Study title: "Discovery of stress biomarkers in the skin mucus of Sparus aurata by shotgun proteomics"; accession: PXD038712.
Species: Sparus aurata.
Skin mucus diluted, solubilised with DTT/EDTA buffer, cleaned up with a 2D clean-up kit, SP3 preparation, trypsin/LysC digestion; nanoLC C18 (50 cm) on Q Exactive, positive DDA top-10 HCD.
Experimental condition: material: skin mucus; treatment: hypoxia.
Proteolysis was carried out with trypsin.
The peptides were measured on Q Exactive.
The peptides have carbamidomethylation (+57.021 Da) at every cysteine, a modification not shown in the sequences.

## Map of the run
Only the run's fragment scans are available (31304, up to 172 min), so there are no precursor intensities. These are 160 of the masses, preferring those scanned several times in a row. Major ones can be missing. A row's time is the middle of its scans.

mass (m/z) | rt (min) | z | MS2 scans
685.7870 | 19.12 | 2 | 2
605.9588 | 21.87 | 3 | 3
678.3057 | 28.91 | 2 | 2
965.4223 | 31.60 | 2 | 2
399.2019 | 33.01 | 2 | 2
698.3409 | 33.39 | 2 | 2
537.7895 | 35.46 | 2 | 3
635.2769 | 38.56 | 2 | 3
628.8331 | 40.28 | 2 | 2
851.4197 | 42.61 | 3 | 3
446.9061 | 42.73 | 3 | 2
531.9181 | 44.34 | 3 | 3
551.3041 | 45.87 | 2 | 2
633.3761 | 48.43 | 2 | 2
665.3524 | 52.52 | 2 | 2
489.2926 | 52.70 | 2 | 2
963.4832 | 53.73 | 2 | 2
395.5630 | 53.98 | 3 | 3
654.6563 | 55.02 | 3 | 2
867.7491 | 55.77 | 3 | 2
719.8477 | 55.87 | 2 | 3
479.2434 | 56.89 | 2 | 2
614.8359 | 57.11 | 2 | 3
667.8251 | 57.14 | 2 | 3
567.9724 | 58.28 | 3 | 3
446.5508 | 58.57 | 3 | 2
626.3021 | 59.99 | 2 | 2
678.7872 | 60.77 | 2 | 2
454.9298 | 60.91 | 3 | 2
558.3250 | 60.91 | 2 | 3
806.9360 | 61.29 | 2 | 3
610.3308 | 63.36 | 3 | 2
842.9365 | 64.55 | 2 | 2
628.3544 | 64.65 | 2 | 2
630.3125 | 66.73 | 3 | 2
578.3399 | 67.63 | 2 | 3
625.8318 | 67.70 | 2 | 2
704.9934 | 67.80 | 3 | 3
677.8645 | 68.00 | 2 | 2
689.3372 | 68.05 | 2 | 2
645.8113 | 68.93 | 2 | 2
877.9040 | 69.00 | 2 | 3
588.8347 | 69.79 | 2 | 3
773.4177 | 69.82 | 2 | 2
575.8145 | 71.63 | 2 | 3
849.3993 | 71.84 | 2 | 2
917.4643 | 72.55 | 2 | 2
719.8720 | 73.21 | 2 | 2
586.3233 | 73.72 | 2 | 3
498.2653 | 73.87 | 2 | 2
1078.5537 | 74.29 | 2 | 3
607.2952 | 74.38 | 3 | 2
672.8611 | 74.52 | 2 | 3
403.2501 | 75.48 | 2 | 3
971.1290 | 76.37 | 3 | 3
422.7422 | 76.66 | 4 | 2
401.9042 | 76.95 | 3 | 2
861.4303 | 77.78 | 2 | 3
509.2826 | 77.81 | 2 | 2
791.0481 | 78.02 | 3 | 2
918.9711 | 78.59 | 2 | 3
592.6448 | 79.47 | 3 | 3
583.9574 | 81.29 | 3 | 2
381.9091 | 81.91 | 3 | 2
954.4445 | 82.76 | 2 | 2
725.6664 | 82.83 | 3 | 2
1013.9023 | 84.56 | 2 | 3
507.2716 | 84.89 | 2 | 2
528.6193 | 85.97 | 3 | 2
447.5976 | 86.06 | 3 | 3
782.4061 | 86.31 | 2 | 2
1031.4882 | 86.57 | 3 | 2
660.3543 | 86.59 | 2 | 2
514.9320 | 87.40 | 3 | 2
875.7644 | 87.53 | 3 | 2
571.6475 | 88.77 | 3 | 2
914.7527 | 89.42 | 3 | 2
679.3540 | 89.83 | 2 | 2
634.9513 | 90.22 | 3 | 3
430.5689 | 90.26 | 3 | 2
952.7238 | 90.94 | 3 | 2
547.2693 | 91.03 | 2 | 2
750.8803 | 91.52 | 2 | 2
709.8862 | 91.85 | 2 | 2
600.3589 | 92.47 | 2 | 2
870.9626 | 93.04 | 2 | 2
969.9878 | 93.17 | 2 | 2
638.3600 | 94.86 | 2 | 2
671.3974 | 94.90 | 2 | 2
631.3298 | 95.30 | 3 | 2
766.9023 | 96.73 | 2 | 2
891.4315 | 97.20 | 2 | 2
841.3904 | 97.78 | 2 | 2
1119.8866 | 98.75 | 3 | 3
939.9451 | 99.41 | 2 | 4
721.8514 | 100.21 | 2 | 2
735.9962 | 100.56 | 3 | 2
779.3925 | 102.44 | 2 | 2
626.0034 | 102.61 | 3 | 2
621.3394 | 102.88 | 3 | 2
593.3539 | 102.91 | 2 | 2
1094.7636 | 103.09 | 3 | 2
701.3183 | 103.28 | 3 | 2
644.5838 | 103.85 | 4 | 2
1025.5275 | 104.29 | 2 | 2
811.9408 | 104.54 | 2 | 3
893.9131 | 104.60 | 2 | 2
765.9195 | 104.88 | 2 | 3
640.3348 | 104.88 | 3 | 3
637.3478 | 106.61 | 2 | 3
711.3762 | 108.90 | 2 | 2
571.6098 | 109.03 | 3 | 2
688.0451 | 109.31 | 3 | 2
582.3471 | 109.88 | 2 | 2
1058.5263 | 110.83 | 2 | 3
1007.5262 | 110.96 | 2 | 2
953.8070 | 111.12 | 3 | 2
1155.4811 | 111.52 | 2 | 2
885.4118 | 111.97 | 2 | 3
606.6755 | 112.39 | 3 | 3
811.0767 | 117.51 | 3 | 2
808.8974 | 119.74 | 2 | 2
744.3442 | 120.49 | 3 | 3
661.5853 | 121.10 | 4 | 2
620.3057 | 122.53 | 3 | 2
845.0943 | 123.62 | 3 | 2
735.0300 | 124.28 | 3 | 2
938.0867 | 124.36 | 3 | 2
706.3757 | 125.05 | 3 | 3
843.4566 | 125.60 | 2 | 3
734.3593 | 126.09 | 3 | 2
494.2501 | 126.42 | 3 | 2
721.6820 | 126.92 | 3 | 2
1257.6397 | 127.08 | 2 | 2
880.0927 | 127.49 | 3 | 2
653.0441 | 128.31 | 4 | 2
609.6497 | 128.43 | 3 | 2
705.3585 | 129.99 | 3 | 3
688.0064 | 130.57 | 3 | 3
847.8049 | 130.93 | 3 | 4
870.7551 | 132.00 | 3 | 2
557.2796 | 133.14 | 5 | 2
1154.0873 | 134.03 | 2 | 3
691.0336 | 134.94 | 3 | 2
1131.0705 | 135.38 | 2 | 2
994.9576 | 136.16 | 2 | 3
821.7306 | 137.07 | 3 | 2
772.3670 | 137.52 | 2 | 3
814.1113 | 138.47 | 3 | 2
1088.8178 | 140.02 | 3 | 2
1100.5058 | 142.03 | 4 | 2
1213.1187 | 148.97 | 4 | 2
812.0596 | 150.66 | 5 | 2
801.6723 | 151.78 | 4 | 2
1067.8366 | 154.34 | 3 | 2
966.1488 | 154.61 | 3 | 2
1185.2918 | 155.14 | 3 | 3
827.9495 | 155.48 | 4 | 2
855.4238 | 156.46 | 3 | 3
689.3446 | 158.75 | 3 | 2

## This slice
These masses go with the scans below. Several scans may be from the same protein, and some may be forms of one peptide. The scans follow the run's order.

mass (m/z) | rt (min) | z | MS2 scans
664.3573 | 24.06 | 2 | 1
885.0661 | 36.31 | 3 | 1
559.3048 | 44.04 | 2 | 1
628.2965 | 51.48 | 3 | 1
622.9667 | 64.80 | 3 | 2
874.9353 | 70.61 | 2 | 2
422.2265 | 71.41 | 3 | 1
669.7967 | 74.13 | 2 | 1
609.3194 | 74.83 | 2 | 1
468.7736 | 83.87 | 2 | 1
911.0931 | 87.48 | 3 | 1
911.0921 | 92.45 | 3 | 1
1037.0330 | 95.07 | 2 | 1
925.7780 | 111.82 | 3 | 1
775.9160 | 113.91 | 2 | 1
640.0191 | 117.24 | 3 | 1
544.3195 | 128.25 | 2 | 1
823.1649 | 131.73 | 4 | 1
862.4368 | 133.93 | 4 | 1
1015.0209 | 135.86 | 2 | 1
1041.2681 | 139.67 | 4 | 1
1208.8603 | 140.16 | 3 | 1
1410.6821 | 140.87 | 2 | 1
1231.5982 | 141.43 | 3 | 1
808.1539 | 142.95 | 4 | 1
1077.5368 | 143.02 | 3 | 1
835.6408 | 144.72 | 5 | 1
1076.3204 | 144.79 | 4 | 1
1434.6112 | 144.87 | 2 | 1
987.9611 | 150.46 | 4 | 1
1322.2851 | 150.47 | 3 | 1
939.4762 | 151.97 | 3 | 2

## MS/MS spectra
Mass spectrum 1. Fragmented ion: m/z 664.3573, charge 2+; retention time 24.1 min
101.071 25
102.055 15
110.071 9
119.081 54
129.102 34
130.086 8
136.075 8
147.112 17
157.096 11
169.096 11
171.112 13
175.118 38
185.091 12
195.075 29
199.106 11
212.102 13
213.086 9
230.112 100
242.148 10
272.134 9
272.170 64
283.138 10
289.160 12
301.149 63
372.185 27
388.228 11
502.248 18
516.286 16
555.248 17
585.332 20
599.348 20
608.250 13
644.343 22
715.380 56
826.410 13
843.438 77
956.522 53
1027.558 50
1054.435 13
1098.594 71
Fragment ions:
y1 +R 175.118
y2 +N 289.160
y3 +V 388.228
y4 +Q 516.286
y5 +Q 644.343
y6 +A 715.380
y7 +Q 843.438
y8 +L 956.522
y9 +A 1027.558
y10 +A 1098.594
b2 +TQ 230.112
b3 +A 301.149
b4 +A 372.185
y2-NH3 272.134
y7-NH3 826.410
b2-H2O 212.102
b2-NH3 213.086
b3-H2O 283.138
int(LQ) 242.148
imm. Q 101.071
Potential peptides:
#1 TQAALQAQQVNR, confident, 99%
From: Transcription initiation factor TFIID subunit 6 (TAF6, A0A671YE49)

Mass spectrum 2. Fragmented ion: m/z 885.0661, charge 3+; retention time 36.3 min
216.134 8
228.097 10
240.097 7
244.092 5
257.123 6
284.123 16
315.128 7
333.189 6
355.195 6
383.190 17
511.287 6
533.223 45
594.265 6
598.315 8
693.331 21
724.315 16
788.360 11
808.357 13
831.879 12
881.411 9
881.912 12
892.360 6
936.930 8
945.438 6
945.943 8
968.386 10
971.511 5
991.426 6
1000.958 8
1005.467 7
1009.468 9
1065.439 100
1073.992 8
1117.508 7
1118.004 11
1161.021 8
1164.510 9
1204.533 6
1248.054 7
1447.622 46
Fragment ions:
y3 +GTR 333.189
y5 +CT 594.265
y6 +V 693.331
y7 +D 808.357
y8 +C 968.386
y9 +P 1065.439
y9(2+) 533.223
y10 +V 1164.510
y13 +PGE 1447.622
y13(2+) 724.315
y14(2+) +K 788.360
y15(2+) +S 831.879
y16(2+) +V 881.411
y17(2+) +Q 945.438
y18(2+) +Q 1009.468
y19(2+) +E 1073.992
y20(2+) +S 1117.508
y22(2+) +SS 1204.533
y23(2+) +S 1248.054
b9 892.360
b10 +V 991.426
y17-NH3(2+) 936.930
y18-NH3(2+) 1000.958
b3-H2O 228.097
b4-H2O 315.128
int(SK) 216.134
int(QQ) 257.123
int(PGE) 284.123
int(PGEV) 383.190
y16(2+) M+1 881.912
y17(2+) M+1 945.943
y20(2+) M+1 1118.004
Potential peptides:
#1 ASSSSSEQQVSKPGEVPCDVCTGTR, confident, 99%
From: a variant or close relative of E3 ubiquitin-protein ligase TRIM39-like (LOC115586077, A0A671UEK1)

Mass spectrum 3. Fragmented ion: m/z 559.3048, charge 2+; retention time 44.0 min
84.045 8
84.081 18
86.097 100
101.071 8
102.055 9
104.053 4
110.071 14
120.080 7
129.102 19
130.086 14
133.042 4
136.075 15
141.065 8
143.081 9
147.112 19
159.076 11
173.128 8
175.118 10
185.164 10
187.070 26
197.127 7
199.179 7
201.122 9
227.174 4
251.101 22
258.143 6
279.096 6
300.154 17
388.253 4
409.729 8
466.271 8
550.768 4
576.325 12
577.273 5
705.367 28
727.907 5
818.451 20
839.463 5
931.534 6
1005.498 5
Fragment ions:
y1 +K 147.112
y4 +CIR 576.325
y5 +E 705.367
y6 +L 818.451
y6(2+) 409.729
y7 +L 931.534
y7(2+) 466.271
b2 +GE 187.070
b3 +L 300.154
y1-H2O 129.102
y1-NH3 130.086
a2 159.076
int(LL-CO) 199.179
int(LL) 227.174
imm. E-H2O 84.045
imm. K-NH3 84.081
imm. L/I 86.097
imm. E 102.055
imm. C(cam) 133.042
Potential peptides:
#1 GELLECIRK, confident, 99%
From: Branched-chain-amino-acid aminotransferase (BCAT2, A0A671XCP9)

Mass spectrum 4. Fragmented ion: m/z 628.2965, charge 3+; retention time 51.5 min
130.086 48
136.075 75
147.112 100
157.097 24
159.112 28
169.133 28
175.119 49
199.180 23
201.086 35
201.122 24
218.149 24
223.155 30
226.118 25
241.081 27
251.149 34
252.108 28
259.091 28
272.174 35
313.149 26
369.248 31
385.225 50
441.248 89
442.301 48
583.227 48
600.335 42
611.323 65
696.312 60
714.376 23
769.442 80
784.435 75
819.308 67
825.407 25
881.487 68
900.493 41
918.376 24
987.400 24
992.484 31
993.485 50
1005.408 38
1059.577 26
Fragment ions:
y1 +K 147.112
y2 +A 218.149
y6 600.335
y7 +N 714.376
b5 583.227
b6 +I 696.312
y1-NH3 130.086
y2-NH3 201.122
y8-NH3 825.407
Potential peptides:
#1 GEMHQIPTM(ox)QNGPDLAK, probable, 90%
From: Branched-chain-amino-acid aminotransferase (BCAT2, A0A671XCP9)

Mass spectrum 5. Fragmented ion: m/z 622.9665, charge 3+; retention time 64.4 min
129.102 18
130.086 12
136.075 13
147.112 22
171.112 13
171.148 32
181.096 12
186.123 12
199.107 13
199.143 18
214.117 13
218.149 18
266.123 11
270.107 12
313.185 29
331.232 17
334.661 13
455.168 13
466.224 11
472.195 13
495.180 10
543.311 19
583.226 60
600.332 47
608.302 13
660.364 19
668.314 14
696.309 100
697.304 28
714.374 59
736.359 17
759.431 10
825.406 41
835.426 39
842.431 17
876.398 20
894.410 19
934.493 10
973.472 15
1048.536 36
Compared with scan 4, this peptide measures about 15.99 Da lighter. The peaks in common include scan 4's b5, b6, y1, y2, y6 and y7.
Fragment ions:
y1 +K 147.112
y2 +A 218.149
y3 +L 331.232
y5 +PD 543.311
y6 +G 600.332
y7 +N 714.374
y8 +Q 842.431
y9 +M 973.472
b4 455.168
b5 +Q 583.226
b6 +I 696.309
b8 +PT 894.410
y1-H2O 129.102
y1-NH3 130.086
y8-NH3 825.406
b8-H2O 876.398
a6 668.314
int(PT-CO) 171.112
int(PT-H2O) 181.096
int(PT) 199.107
int(HQ) 266.123
int(GPD) 270.107
Potential peptides:
#1 GEMHQIPTMQNGPDLAK, confident, 99%
From: Branched-chain-amino-acid aminotransferase (BCAT2, A0A671XCP9)
Probably co-isolated: VVNVVQFEANK/2 at m/z 623.84, with b2 199.143, b3 313.185, y5 608.302, y6 736.359, y7 835.426, y8 934.493, y9 1048.536

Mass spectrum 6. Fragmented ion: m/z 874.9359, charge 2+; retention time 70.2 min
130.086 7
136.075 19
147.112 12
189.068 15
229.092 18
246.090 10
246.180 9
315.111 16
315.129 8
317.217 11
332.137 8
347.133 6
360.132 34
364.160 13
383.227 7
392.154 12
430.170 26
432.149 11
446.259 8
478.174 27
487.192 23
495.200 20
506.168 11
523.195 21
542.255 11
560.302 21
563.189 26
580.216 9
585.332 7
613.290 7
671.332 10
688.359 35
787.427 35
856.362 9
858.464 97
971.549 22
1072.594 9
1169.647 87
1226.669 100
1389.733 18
Fragment ions:
y1 +K 147.112
y2 +V 246.180
y3 +A 317.217
y4 +E 446.259
y5 +N 560.302
y6 +Q 688.359
y7 +V 787.427
y8 +A 858.464
y9 +I 971.549
y10 +T 1072.594
y11 +P 1169.647
y11(2+) 585.332
y12 +G 1226.669
y13 +Y 1389.733
b2 +MG 189.068
b3 +G 246.090
b4 +N 360.132
b5 +Y 523.195
b6 +G 580.216
y1-NH3 130.086
y6-NH3 671.332
b5-NH3 506.168
b6-NH3 563.189
a4 332.137
a5 495.200
int(GGN) 229.092
int(NEA) 315.129
int(PTIA) 383.227
int(GGNY) 392.154
imm. Y 136.075
Potential peptides:
#1 MGGNYGPTIAVQNEAVK, confident, 99%
From: Branched-chain-amino-acid aminotransferase (BCAT2, A0A671XCP9)

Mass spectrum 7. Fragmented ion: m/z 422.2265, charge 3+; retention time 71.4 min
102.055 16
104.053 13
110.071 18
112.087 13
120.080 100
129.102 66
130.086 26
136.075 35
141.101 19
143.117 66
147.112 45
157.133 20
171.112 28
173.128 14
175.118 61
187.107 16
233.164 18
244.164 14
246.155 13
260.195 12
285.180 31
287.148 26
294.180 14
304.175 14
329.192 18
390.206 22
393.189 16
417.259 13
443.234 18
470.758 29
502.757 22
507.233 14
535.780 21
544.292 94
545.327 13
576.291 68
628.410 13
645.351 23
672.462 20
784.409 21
Fragment ions:
y1 +R 175.118
y2 +A 246.155
y3 +M(ox) 393.189
y4 +N 507.233
y8(2+) 502.757
y9(2+) +F 576.291
b3 +LFR 417.259
b5 +PM 645.351
y3-CH4SO 329.192
y4-CH4SO 443.234
y7-CH4SO 784.409
y8-CH4SO(2+) 470.758
y9-CH4SO(2+) 544.292
a2 233.164
imm. M 104.053
imm. R-NH3 112.087
imm. F 120.080
Potential peptides:
#1 LFRPMLNM(ox)AR, confident, 99%
From: Branched-chain-amino-acid aminotransferase (BCAT2, A0A671XCP9)

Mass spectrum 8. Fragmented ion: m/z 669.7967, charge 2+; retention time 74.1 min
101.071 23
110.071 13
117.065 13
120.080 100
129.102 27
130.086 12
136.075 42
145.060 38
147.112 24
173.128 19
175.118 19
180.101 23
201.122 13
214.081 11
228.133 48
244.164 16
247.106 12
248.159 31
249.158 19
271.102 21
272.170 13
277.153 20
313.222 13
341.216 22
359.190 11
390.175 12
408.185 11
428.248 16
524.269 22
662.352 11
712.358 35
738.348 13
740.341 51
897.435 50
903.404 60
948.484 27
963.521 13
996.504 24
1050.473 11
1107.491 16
Fragment ions:
y1 +K 147.112
y2 +T 248.159
y4 +FE 524.269
y6 +SE 740.341
y7 +Y 903.404
y8 +F 1050.473
y9 +G 1107.491
b2 +SG 145.060
y1-H2O 129.102
y1-NH3 130.086
y3-H2O 359.190
b3-H2O 214.081
b4-H2O 271.102
a2 117.065
imm. F 120.080
imm. Y 136.075
Potential peptides:
#1 SGSGFYSEFETK, confident, 99%
From: Desmoglein-2-like (LOC115592030, A0A671UXE2)

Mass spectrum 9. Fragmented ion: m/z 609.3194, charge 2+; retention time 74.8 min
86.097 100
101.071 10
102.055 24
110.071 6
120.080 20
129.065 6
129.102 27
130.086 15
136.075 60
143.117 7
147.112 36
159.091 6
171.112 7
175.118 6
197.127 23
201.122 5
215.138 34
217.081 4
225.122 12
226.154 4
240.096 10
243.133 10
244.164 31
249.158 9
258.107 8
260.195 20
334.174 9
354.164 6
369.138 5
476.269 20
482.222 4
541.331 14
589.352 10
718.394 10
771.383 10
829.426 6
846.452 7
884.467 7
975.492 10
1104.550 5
Fragment ions:
y1 +K 147.112
y2 +L 260.195
y4 +SE 476.269
y5 +I 589.352
y6 +E 718.394
y7 +Q 846.452
y8 +E 975.492
b2 +EL 243.133
y1-H2O 129.102
y1-NH3 130.086
y7-NH3 829.426
b2-H2O 225.122
b3-H2O 354.164
b4-H2O 482.222
a1 102.055
a2 215.138
int(IS) 201.122
int(SE) 217.081
int(EQ-H2O) 240.096
int(EQ) 258.107
imm. L/I 86.097
imm. Q 101.071
Potential peptides:
#1 ELEQEISELK, confident, 99%
From: a variant or close relative of E3 ubiquitin-protein ligase TRIM39-like (LOC115586077, A0A671UEK1)

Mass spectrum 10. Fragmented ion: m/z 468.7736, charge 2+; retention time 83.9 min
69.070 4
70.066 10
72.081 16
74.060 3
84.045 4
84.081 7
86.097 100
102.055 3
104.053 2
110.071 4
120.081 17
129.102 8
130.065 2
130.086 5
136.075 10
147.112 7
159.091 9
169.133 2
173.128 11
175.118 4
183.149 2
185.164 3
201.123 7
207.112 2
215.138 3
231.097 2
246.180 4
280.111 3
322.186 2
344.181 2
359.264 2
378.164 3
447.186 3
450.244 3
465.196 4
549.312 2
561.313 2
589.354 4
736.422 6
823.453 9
Fragment ions:
y1 +K 147.112
y2 +V 246.180
y3 +I 359.264
y5 +TE 589.354
y6 +F 736.422
y7 +S 823.453
b2 +IS 201.123
y1-H2O 129.102
y1-NH3 130.086
a2 173.128
int(TE) 231.097
int(TEI) 344.181
int(FTE) 378.164
int(SFTE) 465.196
imm. V 72.081
imm. T 74.060
imm. E-H2O 84.045
imm. K-NH3 84.081
imm. L/I 86.097
imm. E 102.055
imm. F 120.081
Potential peptides:
#1 ISFTEIVK, confident, 99%
From: RNA helicase (IFIH1, A0A671Y2L6)

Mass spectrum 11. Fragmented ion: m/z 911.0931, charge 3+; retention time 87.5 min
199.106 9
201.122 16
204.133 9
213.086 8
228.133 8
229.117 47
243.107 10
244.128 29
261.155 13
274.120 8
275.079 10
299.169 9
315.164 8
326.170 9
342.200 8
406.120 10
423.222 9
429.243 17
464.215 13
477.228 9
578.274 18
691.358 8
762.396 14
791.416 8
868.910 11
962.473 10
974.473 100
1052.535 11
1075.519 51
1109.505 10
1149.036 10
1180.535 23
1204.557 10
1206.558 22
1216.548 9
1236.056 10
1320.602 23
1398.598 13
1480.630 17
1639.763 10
Fragment ions:
y2 +GK 204.133
y4 +ME 464.215
y13 1398.598
y24(2+) 1180.535
b3 +SGV 244.128
y3-H2O 315.164
y25-NH3(2+) 1236.056
Potential peptides:
#1 SGVQGGGANLIHAGNPSGSQTM(ox)MVMEGK, unlikely, 35%
#2 SGVQGGGANLIHAGNPSGSQTMM(ox)VMEGK, unlikely, 25%
#3 something unlisted, possible, 40%
The site of the modification is ambiguous.
From: Desmoglein-2-like (LOC115592030, A0A671UXE2), if the peptide is right
Probably co-isolated: VEICNMTPDALTDNTK/2 at m/z 911.42, with b2 229.117, b3 342.200, y4 477.228, y5 578.274, y6 691.358, y7 762.396, y9 974.473, y10 1075.519, y11 1206.558, y12 1320.602, y13 1480.630

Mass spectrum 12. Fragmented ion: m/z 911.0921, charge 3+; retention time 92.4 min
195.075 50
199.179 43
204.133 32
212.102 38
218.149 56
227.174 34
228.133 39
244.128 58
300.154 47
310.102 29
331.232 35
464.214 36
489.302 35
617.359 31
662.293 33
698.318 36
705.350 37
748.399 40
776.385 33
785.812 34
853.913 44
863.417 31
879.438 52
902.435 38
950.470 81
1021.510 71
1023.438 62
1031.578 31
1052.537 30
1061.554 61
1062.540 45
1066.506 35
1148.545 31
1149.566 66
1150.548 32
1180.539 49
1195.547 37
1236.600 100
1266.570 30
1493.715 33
Fragment ions:
y2 +GK 204.133
y4 +ME 464.214
y24(2+) 1180.539
b3 +SGV 244.128
y24-CH4SO(2+) 1148.545
Potential peptides:
#1 SGVQGGGANLIHAGNPSGSQTM(ox)MVMEGK, unlikely, 35%
#2 SGVQGGGANLIHAGNPSGSQTMM(ox)VMEGK, unlikely, 25%
#3 something unlisted, possible, 40%
The site of the modification is ambiguous.
From: Desmoglein-2-like (LOC115592030, A0A671UXE2), if the peptide is right

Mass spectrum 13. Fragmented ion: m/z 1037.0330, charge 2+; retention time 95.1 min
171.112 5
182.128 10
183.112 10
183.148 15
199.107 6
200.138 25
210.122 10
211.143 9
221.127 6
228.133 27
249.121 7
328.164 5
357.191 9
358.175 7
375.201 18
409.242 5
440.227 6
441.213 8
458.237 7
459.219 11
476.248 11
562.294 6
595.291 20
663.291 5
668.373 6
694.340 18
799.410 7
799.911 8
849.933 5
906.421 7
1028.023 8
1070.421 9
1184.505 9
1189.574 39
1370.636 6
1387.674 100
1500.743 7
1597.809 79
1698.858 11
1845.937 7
Fragment ions:
y5 562.294
y8 +NTE 906.421
y11 +PSV 1189.574
y11(2+) 595.291
y13 +PT 1387.674
y13(2+) 694.340
y15 +PL 1597.809
y15(2+) 799.410
y16 +T 1698.858
y16(2+) 849.933
y17 +F 1845.937
b2 +QV 228.133
b3 +F 375.201
b4 +T 476.248
y13-NH3 1370.636
b2-H2O 210.122
b3-H2O 357.191
b3-NH3 358.175
b4-H2O 458.237
b4-NH3 459.219
b6-H2O 668.373
a2 200.138
parent-H2O(2+) 1028.023
int(TP-CO) 171.112
int(PL-CO) 183.148
int(TP) 199.107
int(PL) 211.143
int(FT-CO) 221.127
int(FT) 249.121
int(TPLP) 409.242
y15(2+) M+1 799.911
Potential peptides:
#1 QVFTPLPTPSVNTENSVSR, probable, 90%
From: Desmoglein-2-like (LOC115592030, A0A671UXE2)

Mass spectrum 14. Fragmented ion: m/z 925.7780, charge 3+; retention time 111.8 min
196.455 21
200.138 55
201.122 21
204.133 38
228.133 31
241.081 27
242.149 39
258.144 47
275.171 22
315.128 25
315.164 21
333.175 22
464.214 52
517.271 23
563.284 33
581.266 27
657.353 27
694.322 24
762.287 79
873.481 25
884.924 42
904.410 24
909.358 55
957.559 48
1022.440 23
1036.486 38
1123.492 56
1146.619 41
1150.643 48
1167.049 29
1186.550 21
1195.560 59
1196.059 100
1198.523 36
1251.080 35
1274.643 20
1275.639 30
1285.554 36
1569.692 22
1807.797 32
Fragment ions:
y2 +GK 204.133
y3 +E 333.175
y4 +M 464.214
y5 +V 563.284
y6 +M 694.322
y11 1198.523
y12 +S 1285.554
y15 +GNL 1569.692
y17 +HT 1807.797
y17(2+) 904.410
y23(2+) 1167.049
y24(2+) +G 1195.560
b3 +SGI 258.144
y3-H2O 315.164
y10-H2O 1123.492
y24-H2O(2+) 1186.550
y25-NH3(2+) 1251.080
int(NL-CO) 200.138
int(LS) 201.122
int(NL) 228.133
int(IQ) 242.149
y24(2+) M+1 1196.059
Potential peptides:
#1 SGIQGGGANLIHTGNLSGSQTMMVMEGK, probable, 90%
From: a variant or close relative of Desmoglein-2-like (LOC115592030, A0A671UXE2)

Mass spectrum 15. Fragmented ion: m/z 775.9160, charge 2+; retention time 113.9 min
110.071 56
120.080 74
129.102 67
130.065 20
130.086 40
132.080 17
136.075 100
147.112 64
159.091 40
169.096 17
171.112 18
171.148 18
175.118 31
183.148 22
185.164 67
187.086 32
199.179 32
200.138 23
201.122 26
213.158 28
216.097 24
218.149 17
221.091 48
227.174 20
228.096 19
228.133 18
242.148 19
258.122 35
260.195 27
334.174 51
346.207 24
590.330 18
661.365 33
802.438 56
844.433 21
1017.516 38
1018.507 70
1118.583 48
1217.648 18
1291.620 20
Fragment ions:
y1 +K 147.112
y2 +A 218.149
y3 +Q 346.207
y5 +MI 590.330
y6 +A 661.365
y10 1118.583
y11 +V 1217.648
b2 +YG 221.091
b3 +L 334.174
y1-H2O 129.102
y1-NH3 130.086
y2-H2O 200.138
y2-NH3 201.122
imm. Y 136.075
Potential peptides:
#1 YGLVTNEIAMIQAK, confident, 99%
From: RNA helicase (IFIH1, A0A671Y2L6)

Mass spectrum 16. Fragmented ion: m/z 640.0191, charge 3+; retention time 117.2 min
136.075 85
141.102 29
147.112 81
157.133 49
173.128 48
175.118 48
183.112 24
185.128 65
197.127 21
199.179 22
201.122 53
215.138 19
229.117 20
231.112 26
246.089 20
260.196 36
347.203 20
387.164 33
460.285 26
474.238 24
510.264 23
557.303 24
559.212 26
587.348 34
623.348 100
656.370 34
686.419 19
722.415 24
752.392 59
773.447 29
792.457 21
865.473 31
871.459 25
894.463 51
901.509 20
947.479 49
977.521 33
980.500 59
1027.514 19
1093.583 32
Fragment ions:
y1 +K 147.112
y2 +L 260.196
y7 792.457
b10 1027.514
y4-NH3(2+) 201.122
Potential peptides:
#1 KDADREIAAGVQVFSALK, possible, 60%
#2 something unlisted, possible, 40%
From: E3 ubiquitin-protein ligase TRIM39-like (LOC115586077, A0A671UEK1), if the peptide is right

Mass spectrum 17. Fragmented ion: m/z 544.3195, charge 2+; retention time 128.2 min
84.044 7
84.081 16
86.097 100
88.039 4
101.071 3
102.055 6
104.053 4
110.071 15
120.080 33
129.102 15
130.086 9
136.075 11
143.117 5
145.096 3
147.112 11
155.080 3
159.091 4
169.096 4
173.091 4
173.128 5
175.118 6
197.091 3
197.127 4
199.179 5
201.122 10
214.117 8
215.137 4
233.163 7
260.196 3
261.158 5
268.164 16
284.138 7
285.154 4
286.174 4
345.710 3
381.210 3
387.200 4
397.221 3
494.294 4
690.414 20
Fragment ions:
y1 +K 147.112
y2 +I 260.196
b2 +VN 214.117
b3 +A 285.154
y1-H2O 129.102
y1-NH3 130.086
b2-NH3 197.091
int(FI-CO) 233.163
int(FI) 261.158
int(PW) 284.138
int(IPW) 397.221
imm. K-NH3 84.081
imm. L/I 86.097
imm. F 120.080
imm. W 159.091
Potential peptides:
#1 VNAFIPWIK, likely, 65%
#2 something unlisted, unlikely, 35%
From: Granzyme 3, tandem duplicate 2 (LOC115588106, A0A671XNY6), if the peptide is right

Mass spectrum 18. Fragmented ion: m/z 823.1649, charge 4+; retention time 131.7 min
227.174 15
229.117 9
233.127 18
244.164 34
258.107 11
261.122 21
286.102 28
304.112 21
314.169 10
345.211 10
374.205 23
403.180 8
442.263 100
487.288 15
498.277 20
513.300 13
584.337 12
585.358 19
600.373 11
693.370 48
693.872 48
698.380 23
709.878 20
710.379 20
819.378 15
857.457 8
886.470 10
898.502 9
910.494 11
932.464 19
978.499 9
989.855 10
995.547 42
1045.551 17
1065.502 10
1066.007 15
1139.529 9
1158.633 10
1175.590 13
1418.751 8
Fragment ions:
y3 +PTK 345.211
y4 +P 442.263
y5 +A 513.300
y6 +A 584.337
y7 +N 698.380
y9 +SL 898.502
y10 +P 995.547
y10(2+) 498.277
b3 +SSE 304.112
b4 +V 403.180
b3-H2O 286.102
b19-H2O(2+) 1065.502
b20-NH3(2+) 1139.529
int(LL) 227.174
int(EV) 229.117
int(EQ) 258.107
b19-H2O(2+) M+1 1066.007
Potential peptides:
#1 SSEVEQLSQSEDHLHLLQSFPSLNAAPPTK, probable, 90%
From: E3 ubiquitin-protein ligase TRIM39-like (LOC115586077, A0A671UEK1)

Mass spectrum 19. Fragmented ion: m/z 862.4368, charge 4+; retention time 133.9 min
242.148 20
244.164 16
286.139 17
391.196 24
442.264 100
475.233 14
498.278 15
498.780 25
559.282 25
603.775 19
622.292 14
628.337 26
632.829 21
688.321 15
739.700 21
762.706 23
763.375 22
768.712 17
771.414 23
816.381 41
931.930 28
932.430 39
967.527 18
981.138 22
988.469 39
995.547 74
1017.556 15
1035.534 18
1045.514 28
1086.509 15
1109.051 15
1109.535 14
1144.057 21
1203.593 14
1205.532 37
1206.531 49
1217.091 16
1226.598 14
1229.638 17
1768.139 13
Fragment ions:
y4 442.264
y10 995.547
y10(2+) 498.278
y12 +SF 1229.638
b5 559.282
b6 +E 688.321
b7 +Q 816.381
b16(2+) 931.930
b17(2+) +L 988.469
b19(2+) +LQ 1109.051
b19(3+) 739.700
b20(3+) +S 768.712
b20-NH3(2+) 1144.057
b21-H2O(2+) 1217.091
int(QL) 242.148
y10(2+) M+1 498.780
b16(2+) M+1 932.430
Potential peptides:
#1 RSSEVEQLSQSEDHLHLLQSFPSLNAAPPTK as its M+1 isotope, unlikely, 35%
#2 RSSEVEQLSQSEDHLHLLQ(deam)SFPSLNAAPPTK, unlikely, 35%
#3 RSSEVEQLSQ(deam)SEDHLHLLQSFPSLNAAPPTK, unlikely, 10%
#4 something unlisted, unlikely, 20%
From: E3 ubiquitin-protein ligase TRIM39-like (LOC115586077, A0A671UEK1), if the peptide is right

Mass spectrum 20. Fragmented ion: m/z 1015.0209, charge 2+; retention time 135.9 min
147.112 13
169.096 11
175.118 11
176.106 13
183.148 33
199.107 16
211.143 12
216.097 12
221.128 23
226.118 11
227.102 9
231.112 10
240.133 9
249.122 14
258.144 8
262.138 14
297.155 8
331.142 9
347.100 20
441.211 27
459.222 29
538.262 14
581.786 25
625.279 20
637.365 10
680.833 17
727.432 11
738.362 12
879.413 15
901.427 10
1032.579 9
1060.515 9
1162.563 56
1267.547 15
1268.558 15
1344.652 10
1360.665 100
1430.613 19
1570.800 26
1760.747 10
Fragment ions:
y1 +R 175.118
y8 879.413
y11 +PSV 1162.563
y11(2+) 581.786
y13 +PT 1360.665
y13(2+) 680.833
y15 +PL 1570.800
b4 459.222
b4-H2O 441.211
b5-H2O 538.262
int(PL-CO) 183.148
int(TP) 199.107
int(PL) 211.143
int(NT) 216.097
int(FT-CO) 221.128
int(FT-H2O) 231.112
int(FT) 249.122
Potential peptides:
#1 (pyro)-QVFTPLPTPSVNTESSVSR, probable, 90%
From: a variant or close relative of Desmoglein-2-like (LOC115592030, A0A671UXE2)

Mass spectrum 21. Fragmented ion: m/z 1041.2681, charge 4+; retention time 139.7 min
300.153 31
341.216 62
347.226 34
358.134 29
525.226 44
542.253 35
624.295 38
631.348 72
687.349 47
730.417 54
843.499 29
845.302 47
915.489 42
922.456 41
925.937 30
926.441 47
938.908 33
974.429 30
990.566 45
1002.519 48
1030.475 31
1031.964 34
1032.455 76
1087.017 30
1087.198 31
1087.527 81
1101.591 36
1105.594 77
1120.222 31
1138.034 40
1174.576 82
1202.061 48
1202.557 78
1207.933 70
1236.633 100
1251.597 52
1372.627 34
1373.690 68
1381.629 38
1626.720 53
Fragment ions:
y3 +ISK 347.226
y8 915.489
y9 +S 1002.519
y10 +V 1101.591
y31(3+) 1087.198
y32(3+) +V 1120.222
y33(3+) +Y 1174.576
b3 +ALD 300.153
b5 +NQ 542.253
b5-NH3 525.226
b6-NH3 624.295
int(DNQ) 358.134
y31(3+) M+1 1087.527
Potential peptides:
#1 ALDNQVYVATASPARDETASYVAWGHSTVVSPWGEVISK, possible, 60%
#2 something unlisted, possible, 40%
From: omega-amidase (NIT2, A0A671VY50), if the peptide is right

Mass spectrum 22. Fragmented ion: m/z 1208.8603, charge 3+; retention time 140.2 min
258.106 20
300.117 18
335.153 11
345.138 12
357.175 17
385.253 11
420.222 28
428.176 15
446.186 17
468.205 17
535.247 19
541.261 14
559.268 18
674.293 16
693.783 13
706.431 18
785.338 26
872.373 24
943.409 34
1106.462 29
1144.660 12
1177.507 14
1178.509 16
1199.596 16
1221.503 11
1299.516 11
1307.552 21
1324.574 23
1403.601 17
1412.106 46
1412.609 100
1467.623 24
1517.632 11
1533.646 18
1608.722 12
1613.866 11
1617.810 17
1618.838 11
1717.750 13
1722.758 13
Fragment ions:
y3 +WSK 420.222
y4 +D 535.247
y6 +SY 785.338
y7 +S 872.373
y8 +A 943.409
y9 +Y 1106.462
y10 +A 1177.507
y11 +F 1324.574
y14 +GNI 1608.722
y15 +N 1722.758
y24(2+) 1412.106
y26(2+) +DQ 1533.646
b4 446.186
b5 +L 559.268
b6 +D 674.293
y11-NH3 1307.552
y24-NH3(2+) 1403.601
y25-NH3(2+) 1467.623
b3-H2O 300.117
b4-H2O 428.176
b5-H2O 541.261
int(EQ) 258.106
int(SEQ) 345.138
int(QLD) 357.175
y10 M+1 1178.509
y24(2+) M+1 1412.609
Potential peptides:
#1 TSEQLDQPITACCFNHNGNIFAYASSYDWSK, probable, 90%
From: Rae1 protein homolog (RAE1, A0A671TL94)

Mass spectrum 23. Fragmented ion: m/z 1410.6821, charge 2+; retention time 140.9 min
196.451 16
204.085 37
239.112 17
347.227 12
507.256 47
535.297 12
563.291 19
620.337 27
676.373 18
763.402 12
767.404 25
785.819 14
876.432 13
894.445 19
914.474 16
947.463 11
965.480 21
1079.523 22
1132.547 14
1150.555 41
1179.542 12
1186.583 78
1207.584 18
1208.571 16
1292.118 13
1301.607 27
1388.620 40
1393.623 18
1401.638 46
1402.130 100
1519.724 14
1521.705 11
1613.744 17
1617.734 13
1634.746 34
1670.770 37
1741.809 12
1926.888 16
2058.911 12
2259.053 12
Fragment ions:
y3 +TVK 347.227
y4 +C 507.256
y5 +L 620.337
y6 +F 767.404
y7 +F 914.474
y10 +GSQ 1186.583
y11 +N(deam) 1301.607
y14 +PNT 1613.744
y15 +G 1670.770
y16 +A 1741.809
y18 +AN 1926.888
b2 +HT 239.112
b6 563.291
b7 +L 676.373
b8 +S 763.402
b9 +M 894.445
b10 +A 965.480
b11 +N 1079.523
b12 +A 1150.555
b13 +G 1207.584
b16 +PNT 1519.724
b17 +N(deam) 1634.746
b9-H2O 876.432
b10-H2O 947.463
b12-H2O 1132.547
b15-NH3 1401.638
b17-NH3 1617.734
a6 535.297
Potential peptides:
#1 HTGPGILSMANAGPNTN(deam)GSQFFLCTVK, confident, 99%
From: Peptidyl-prolyl cis-trans isomerase (LOC115592636, A0A671YKH6)

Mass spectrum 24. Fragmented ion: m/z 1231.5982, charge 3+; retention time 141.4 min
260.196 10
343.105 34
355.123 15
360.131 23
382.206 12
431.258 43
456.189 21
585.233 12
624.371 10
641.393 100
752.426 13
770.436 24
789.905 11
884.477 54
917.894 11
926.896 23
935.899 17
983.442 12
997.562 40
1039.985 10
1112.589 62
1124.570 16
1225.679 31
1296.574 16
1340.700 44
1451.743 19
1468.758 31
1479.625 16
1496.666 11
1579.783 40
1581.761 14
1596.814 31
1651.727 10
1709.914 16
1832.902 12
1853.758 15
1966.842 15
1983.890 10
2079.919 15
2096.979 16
Fragment ions:
y2 +LK 260.196
y4 +GN 431.258
y6 +PI 641.393
y7 +E 770.436
y8 +N 884.477
y9 +I 997.562
y10 +D 1112.589
y11 +I 1225.679
y12 +D 1340.700
y13 +Q 1468.758
y14 +Q 1596.814
y15 +I 1709.914
b3 +QAC 360.131
b13 1496.666
b17(2+) 935.899
b18 +L 1983.890
b19 +I 2096.979
y6-NH3 624.371
y7-H2O 752.426
y13-NH3 1451.743
y14-NH3 1579.783
y14-H2O(2+) 789.905
b3-NH3 343.105
b4-NH3 456.189
b5-NH3 585.233
b13-NH3 1479.625
b15-NH3 1651.727
b17-NH3 1853.758
b17-H2O(2+) 926.896
b18-NH3 1966.842
b18-H2O(2+) 983.442
b19-H2O(2+) 1039.985
int(PIGN) 382.206
Potential peptides:
#1 QACLEEGVEEHTITASDLIQQDIDINEPIGNLK, probable, 90%
From: GA-binding protein alpha chain (GABPA, A0A671W0L3)

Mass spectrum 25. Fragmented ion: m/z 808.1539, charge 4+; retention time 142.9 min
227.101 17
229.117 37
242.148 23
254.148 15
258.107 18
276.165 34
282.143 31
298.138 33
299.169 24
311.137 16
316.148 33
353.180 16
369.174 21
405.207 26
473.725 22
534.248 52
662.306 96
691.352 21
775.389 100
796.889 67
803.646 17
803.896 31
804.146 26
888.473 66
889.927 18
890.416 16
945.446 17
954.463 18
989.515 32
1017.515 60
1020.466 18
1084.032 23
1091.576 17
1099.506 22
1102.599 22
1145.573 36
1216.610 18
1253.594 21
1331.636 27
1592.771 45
Fragment ions:
y10 1253.594
y13 +PEL 1592.771
y13(2+) 796.889
y14(2+) +W 889.927
y17(2+) +LQF 1084.032
b3 +QGL 299.169
y15-H2O(2+) 954.463
b3-NH3 282.143
b4-NH3 353.180
b10-H2O(2+) 473.725
parent-H2O(4+) 803.646
parent-NH3(4+) 803.896
int(GLA) 242.148
parent-NH3(4+) M+1 804.146
Potential peptides:
#1 QGLANAGQSHVLQFWPELSEEERDTFLK, possible, 60%
#2 something unlisted, possible, 40%
From: UDP-N-acetylglucosamine pyrophosphorylase 1, like 1 (UAP1L1, A0A671YFM0), if the peptide is right

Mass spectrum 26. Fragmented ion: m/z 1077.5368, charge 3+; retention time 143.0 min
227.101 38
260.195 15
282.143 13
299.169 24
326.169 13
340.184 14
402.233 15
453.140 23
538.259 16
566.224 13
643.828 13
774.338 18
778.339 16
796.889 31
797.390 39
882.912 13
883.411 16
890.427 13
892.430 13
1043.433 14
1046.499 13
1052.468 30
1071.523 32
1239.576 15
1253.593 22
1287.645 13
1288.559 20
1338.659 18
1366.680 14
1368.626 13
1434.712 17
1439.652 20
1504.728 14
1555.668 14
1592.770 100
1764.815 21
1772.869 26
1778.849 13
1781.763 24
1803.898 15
Fragment ions:
y2 +LK 260.195
y10 1253.593
y11 +L 1366.680
y13 +PE 1592.770
y13(2+) 796.889
y14 +W 1778.849
b3 +QGL 299.169
b3-NH3 282.143
b6-NH3 538.259
b11-NH3 1046.499
b13-NH3 1287.645
b13-H2O(2+) 643.828
b14-NH3 1434.712
parent-NH3(3+) 1071.523
int(PE) 227.101
int(PEL) 340.184
y13(2+) M+1 797.390
Potential peptides:
#1 QGLANAGQSHVLQFWPELSEEERDTFLK as its M+1 isotope, possible, 50%
#2 QGLANAGQ(deam)SHVLQFWPELSEEERDTFLK, unlikely, 5%
#3 something unlisted, possible, 45%
A deamidated peptide is hard to tell from a heavier isotope of the unmodified one.
From: UDP-N-acetylglucosamine pyrophosphorylase 1, like 1 (UAP1L1, A0A671YFM0), if the peptide is right

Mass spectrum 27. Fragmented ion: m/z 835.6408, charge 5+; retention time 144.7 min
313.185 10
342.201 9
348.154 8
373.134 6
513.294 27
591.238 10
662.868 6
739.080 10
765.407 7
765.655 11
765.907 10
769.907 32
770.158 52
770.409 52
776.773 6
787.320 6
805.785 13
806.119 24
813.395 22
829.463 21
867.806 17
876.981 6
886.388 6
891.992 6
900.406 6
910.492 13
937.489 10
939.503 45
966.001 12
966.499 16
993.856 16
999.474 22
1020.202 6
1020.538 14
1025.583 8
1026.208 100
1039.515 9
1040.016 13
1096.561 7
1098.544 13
Fragment ions:
y10 1025.583
y10(2+) 513.294
y13(2+) +GIE 662.868
y17(2+) 891.992
y20(3+) +YLR 739.080
y21(3+) +L 776.773
y22(3+) +S 805.785
y23(3+) +A 829.463
y24(3+) +D 867.806
y25(3+) +Q 910.492
y26(3+) +S 939.503
y27(3+) +Y 993.856
y28(3+) +P 1026.208
b3 +LVE 342.201
b7 813.395
b8 +W 999.474
b9 +V 1098.544
int(PYS) 348.154
int(DQE) 373.134
int(PYSQD) 591.238
y22(3+) M+1 806.119
Potential peptides:
#1 LVEVDQEWVPYSQDASLYLRPTFIGIEPSLGVSRPGR, probable, 90%
From: Branched-chain-amino-acid aminotransferase (BCAT2, A0A671XCP9)

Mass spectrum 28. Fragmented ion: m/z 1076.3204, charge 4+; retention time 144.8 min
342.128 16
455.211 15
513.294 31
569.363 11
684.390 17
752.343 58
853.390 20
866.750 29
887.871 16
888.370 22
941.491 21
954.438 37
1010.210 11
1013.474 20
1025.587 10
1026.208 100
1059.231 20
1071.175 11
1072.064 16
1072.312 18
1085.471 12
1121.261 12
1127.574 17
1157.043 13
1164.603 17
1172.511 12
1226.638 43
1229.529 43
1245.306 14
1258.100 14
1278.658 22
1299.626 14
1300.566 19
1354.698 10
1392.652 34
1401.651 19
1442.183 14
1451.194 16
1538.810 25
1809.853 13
Compared with scan 27, this peptide measures about 128.08 Da heavier. Shared peaks include scan 27's y10, y10(2+) and y28(3+). Shifted by that mass: scan 27's b7 to 941.491 (b8 here), b8 to 1127.574 (b9 here), b9 to 1226.638 (b10 here).
Fragment ions:
y10 1025.587
y10(2+) 513.294
y28(2+) 1538.810
y28(3+) 1026.208
y29(3+) +V 1059.231
y30(3+) +W 1121.261
y33(3+) +DQE 1245.306
b5 569.363
b6 +D 684.390
b8 +QE 941.491
b9 +W 1127.574
b10 +V 1226.638
parent-NH3(4+) 1072.064
parent-NH3(4+) M+1 1072.312
Potential peptides:
#1 KLVEVDQEWVPYSQDASLYLRPTFIGIEPSLGVSRPGR, possible, 60%
#2 something unlisted, possible, 40%
From: Branched-chain-amino-acid aminotransferase (BCAT2, A0A671XCP9), if the peptide is right

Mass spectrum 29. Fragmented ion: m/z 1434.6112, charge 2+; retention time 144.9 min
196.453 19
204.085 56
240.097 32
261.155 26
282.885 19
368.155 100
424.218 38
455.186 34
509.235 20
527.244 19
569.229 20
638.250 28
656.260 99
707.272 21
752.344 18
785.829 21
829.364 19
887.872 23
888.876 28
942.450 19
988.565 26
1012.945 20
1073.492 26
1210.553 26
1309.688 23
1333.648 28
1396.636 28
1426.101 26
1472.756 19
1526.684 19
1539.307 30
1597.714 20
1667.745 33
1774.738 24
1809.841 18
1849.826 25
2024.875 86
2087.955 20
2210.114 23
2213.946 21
Fragment ions:
y2 +NK 261.155
y3 +Y 424.218
y6 +EEF 829.364
y7 +L 942.450
y8 +M 1073.492
y9 +H 1210.553
y10 +W 1396.636
y13 +AAE 1667.745
y16 +PEM 2024.875
y16(2+) 1012.945
b2 +(pyro)-QQ 240.097
b3 +Q 368.155
b4 +S 455.186
b5 +N 569.229
b6 +S 656.260
b6-H2O 638.250
parent-NH3(2+) 1426.101
Potential peptides:
#1 (pyro)-QQQSNSSTPEMAAEWHMLEEFYNK, confident, 99%
From: 26S proteasome non-ATPase regulatory subunit 13 (PSMD13, A0A671WLZ0)
Probably co-isolated: DVQTTNPIENNGLYSAYGQLTLSLEK/2 at m/z 1434.72, with y9 988.565, y12 1309.688, y13 1472.756, y20 2210.114

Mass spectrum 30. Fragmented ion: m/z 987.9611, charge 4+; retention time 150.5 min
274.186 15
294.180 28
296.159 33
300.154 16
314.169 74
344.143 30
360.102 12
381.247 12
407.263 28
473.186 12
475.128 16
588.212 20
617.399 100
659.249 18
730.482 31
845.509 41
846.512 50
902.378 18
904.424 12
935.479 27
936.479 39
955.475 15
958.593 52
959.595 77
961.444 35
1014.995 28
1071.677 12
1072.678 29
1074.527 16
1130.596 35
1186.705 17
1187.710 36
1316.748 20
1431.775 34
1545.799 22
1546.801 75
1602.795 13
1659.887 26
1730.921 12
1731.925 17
Fragment ions:
y2 +VR 274.186
y8 904.424
y9 +G 961.444
y10 +I 1074.527
y15 1602.795
y19(2+) 1014.995
b3 +DVE 344.143
Potential peptides:
#1 DVEVTSPPDDSISCLAFSPPTMPGNFLIGGSWANDVR, possible, 60%
#2 something unlisted, possible, 40%
From: Rae1 protein homolog (RAE1, A0A671TL94), if the peptide is right
Probably co-isolated: ELALDDEDIIDLPILFK/2 at m/z 986.53, with y2 294.180, b3 314.169, y3 407.263, y5 617.399, y6 730.482, y7 845.509, y8 958.593, y9 1071.677, y10 1186.705, y13 1545.799

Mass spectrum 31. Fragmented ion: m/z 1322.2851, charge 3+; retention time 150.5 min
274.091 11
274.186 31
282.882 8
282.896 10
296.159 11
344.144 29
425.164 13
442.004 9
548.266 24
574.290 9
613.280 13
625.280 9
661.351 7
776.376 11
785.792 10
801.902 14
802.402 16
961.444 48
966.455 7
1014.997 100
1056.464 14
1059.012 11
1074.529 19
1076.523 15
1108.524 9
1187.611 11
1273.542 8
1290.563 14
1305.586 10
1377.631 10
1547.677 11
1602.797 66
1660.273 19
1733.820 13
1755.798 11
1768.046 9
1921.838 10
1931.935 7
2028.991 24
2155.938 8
Fragment ions:
y2 +VR 274.186
y5 +AND 574.290
y9 961.444
y10 +I 1074.529
y11 +L 1187.611
y15 1602.797
y15(2+) 801.902
y16 +M 1733.820
y18 +PT 1931.935
y19 +P 2028.991
y19(2+) 1014.997
b3 +DVE 344.144
b6-H2O 613.280
int(PPT) 296.159
y15(2+) M+1 802.402
Potential peptides:
#1 DVEVTSP(ox)PDDSISCLAFSPPTMPGNFLIGGSWANDVR, possible, 40%
#2 DVEVTSPP(ox)DDSISCLAFSPPTMPGNFLIGGSWANDVR, possible, 40%
#3 something unlisted, unlikely, 20%
The site of the modification is ambiguous.
From: Rae1 protein homolog (RAE1, A0A671TL94)

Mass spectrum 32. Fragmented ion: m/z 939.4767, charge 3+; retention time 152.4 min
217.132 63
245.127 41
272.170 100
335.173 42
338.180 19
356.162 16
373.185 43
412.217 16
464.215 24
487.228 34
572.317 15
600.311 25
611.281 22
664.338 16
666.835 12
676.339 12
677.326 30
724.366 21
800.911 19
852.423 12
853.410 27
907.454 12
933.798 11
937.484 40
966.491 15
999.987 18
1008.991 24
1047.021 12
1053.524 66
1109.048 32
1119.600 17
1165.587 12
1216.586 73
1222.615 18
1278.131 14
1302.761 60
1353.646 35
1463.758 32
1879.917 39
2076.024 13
Fragment ions:
y3 +GMK 335.173
y4 +E 464.215
y5 +F 611.281
y6 +L 724.366
y7 +E 853.410
y8 +I 966.491
y9 +S 1053.524
y10 +Y 1216.586
y11 +H 1353.646
y11(2+) 677.326
y17 1879.917
y18(2+) +H 1008.991
y20(2+) +SL 1109.048
y21(2+) +L 1165.587
y22(2+) +N 1222.615
b2 +PF 245.127
b3 +Q 373.185
b4 +N 487.228
b5 +L 600.311
b8 +SLH 937.484
b14 1463.758
b15(2+) +H 800.911
b19(2+) 1047.021
y18-H2O(2+) 999.987
y23-NH3(2+) 1278.131
b3-NH3 356.162
b13-H2O(2+) 666.835
b19-NH3 2076.024
a2 217.132
a5 572.317
parent-NH3(3+) 933.798
int(SLH) 338.180
Potential peptides:
#1 PFQNLSLHPASSALHYSIELFEGMK, confident, 99%
From: Branched-chain-amino-acid aminotransferase (BCAT2, A0A671XCP9)

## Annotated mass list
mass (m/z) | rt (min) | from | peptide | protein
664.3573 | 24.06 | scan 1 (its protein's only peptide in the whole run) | TQAALQAQQVNR | TAF6 (rests on one peptide)
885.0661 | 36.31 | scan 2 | ASSSSSEQQVSKPGEVPCDVCTGTR | a variant or close relative of E3 ubiquitin-protein ligase TRIM39-like (A0A671UEK1)
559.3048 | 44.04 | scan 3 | GELLECIRK | BCAT2
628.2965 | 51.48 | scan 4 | GEMHQIPTM(ox)QNGPDLAK | BCAT2
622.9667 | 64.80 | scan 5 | GEMHQIPTMQNGPDLAK | BCAT2
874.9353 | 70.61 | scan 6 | MGGNYGPTIAVQNEAVK | BCAT2
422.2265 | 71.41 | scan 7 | LFRPMLNM(ox)AR | BCAT2
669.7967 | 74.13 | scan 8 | SGSGFYSEFETK | Desmoglein-2-like (A0A671UXE2)
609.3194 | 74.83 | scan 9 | ELEQEISELK | a variant or close relative of E3 ubiquitin-protein ligase TRIM39-like (A0A671UEK1)
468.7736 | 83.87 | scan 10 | ISFTEIVK | IFIH1
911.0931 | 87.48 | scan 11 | SGVQGGGANLIHAGNPSGSQTM(ox)MVMEGK (only a guess) | Desmoglein-2-like (A0A671UXE2), if the peptide is right
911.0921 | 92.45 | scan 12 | SGVQGGGANLIHAGNPSGSQTM(ox)MVMEGK (only a guess) | Desmoglein-2-like (A0A671UXE2), if the peptide is right
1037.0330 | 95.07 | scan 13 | QVFTPLPTPSVNTENSVSR | Desmoglein-2-like (A0A671UXE2)
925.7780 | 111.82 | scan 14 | SGIQGGGANLIHTGNLSGSQTMMVMEGK | a variant or close relative of Desmoglein-2-like (A0A671UXE2)
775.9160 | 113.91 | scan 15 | YGLVTNEIAMIQAK | IFIH1
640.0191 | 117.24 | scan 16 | KDADREIAAGVQVFSALK (uncertain) | E3 ubiquitin-protein ligase TRIM39-like (A0A671UEK1), if the peptide is right
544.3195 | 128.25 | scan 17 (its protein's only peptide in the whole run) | VNAFIPWIK (uncertain) | Granzyme 3, tandem duplicate 2 (A0A671XNY6), if the peptide is right (rests on one peptide)
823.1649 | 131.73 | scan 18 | SSEVEQLSQSEDHLHLLQSFPSLNAAPPTK | E3 ubiquitin-protein ligase TRIM39-like (A0A671UEK1)
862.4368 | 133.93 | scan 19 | RSSEVEQLSQSEDHLHLLQSFPSLNAAPPTK as its M+1 isotope (only a guess) | E3 ubiquitin-protein ligase TRIM39-like (A0A671UEK1), if the peptide is right
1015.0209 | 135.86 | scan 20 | (pyro)-QVFTPLPTPSVNTESSVSR | a variant or close relative of Desmoglein-2-like (A0A671UXE2)
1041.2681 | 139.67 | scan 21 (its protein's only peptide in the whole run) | ALDNQVYVATASPARDETASYVAWGHSTVVSPWGEVISK (uncertain) | NIT2, if the peptide is right (rests on one peptide)
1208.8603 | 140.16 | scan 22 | TSEQLDQPITACCFNHNGNIFAYASSYDWSK | RAE1
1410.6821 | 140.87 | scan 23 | HTGPGILSMANAGPNTN(deam)GSQFFLCTVK | Peptidyl-prolyl cis-trans isomerase (A0A671YKH6)
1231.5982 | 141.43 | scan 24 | QACLEEGVEEHTITASDLIQQDIDINEPIGNLK | GABPA
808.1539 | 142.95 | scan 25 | QGLANAGQSHVLQFWPELSEEERDTFLK (uncertain) | UAP1L1, if the peptide is right
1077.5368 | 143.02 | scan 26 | QGLANAGQSHVLQFWPELSEEERDTFLK as its M+1 isotope (only a guess) | UAP1L1, if the peptide is right
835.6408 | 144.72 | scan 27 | LVEVDQEWVPYSQDASLYLRPTFIGIEPSLGVSRPGR | BCAT2
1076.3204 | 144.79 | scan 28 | KLVEVDQEWVPYSQDASLYLRPTFIGIEPSLGVSRPGR (uncertain) | BCAT2, if the peptide is right
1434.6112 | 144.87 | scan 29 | (pyro)-QQQSNSSTPEMAAEWHMLEEFYNK | PSMD13
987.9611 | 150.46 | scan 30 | DVEVTSPPDDSISCLAFSPPTMPGNFLIGGSWANDVR (uncertain) | RAE1, if the peptide is right
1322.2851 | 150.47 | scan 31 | DVEVTSP(ox)PDDSISCLAFSPPTMPGNFLIGGSWANDVR (site uncertain) | RAE1
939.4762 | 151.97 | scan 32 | PFQNLSLHPASSALHYSIELFEGMK | BCAT2

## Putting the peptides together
- Scans 2, 9 and 18: 3 peptides of E3 ubiquitin-protein ligase TRIM39-like (LOC115586077, A0A671UEK1) or of its close relatives. Scans 16 and 19 may belong here too.
- Scans 3, 4, 5, 6, 7, 27 and 32: 6 peptides of Branched-chain-amino-acid aminotransferase (BCAT2, A0A671XCP9). These scans cover residues 79-103, 114-123, 139-184, 227-243 and 351-367 of its 390 residues. Scan 28 may belong here too.
- Scans 8, 13, 14 and 20: 4 peptides of Desmoglein-2-like (LOC115592030, A0A671UXE2) or of its close relatives. Scans 11 and 12 may belong here too.
- Scans 10 and 15: 2 peptides of RNA helicase (IFIH1, A0A671Y2L6). These scans cover residues 372-379 and 754-767 of its 979 residues.
- Scans 22 and 31: 2 peptides of Rae1 protein homolog (RAE1, A0A671TL94). These scans cover residues 31-67 and 310-340 of its 368 residues. Scan 30 may belong here too.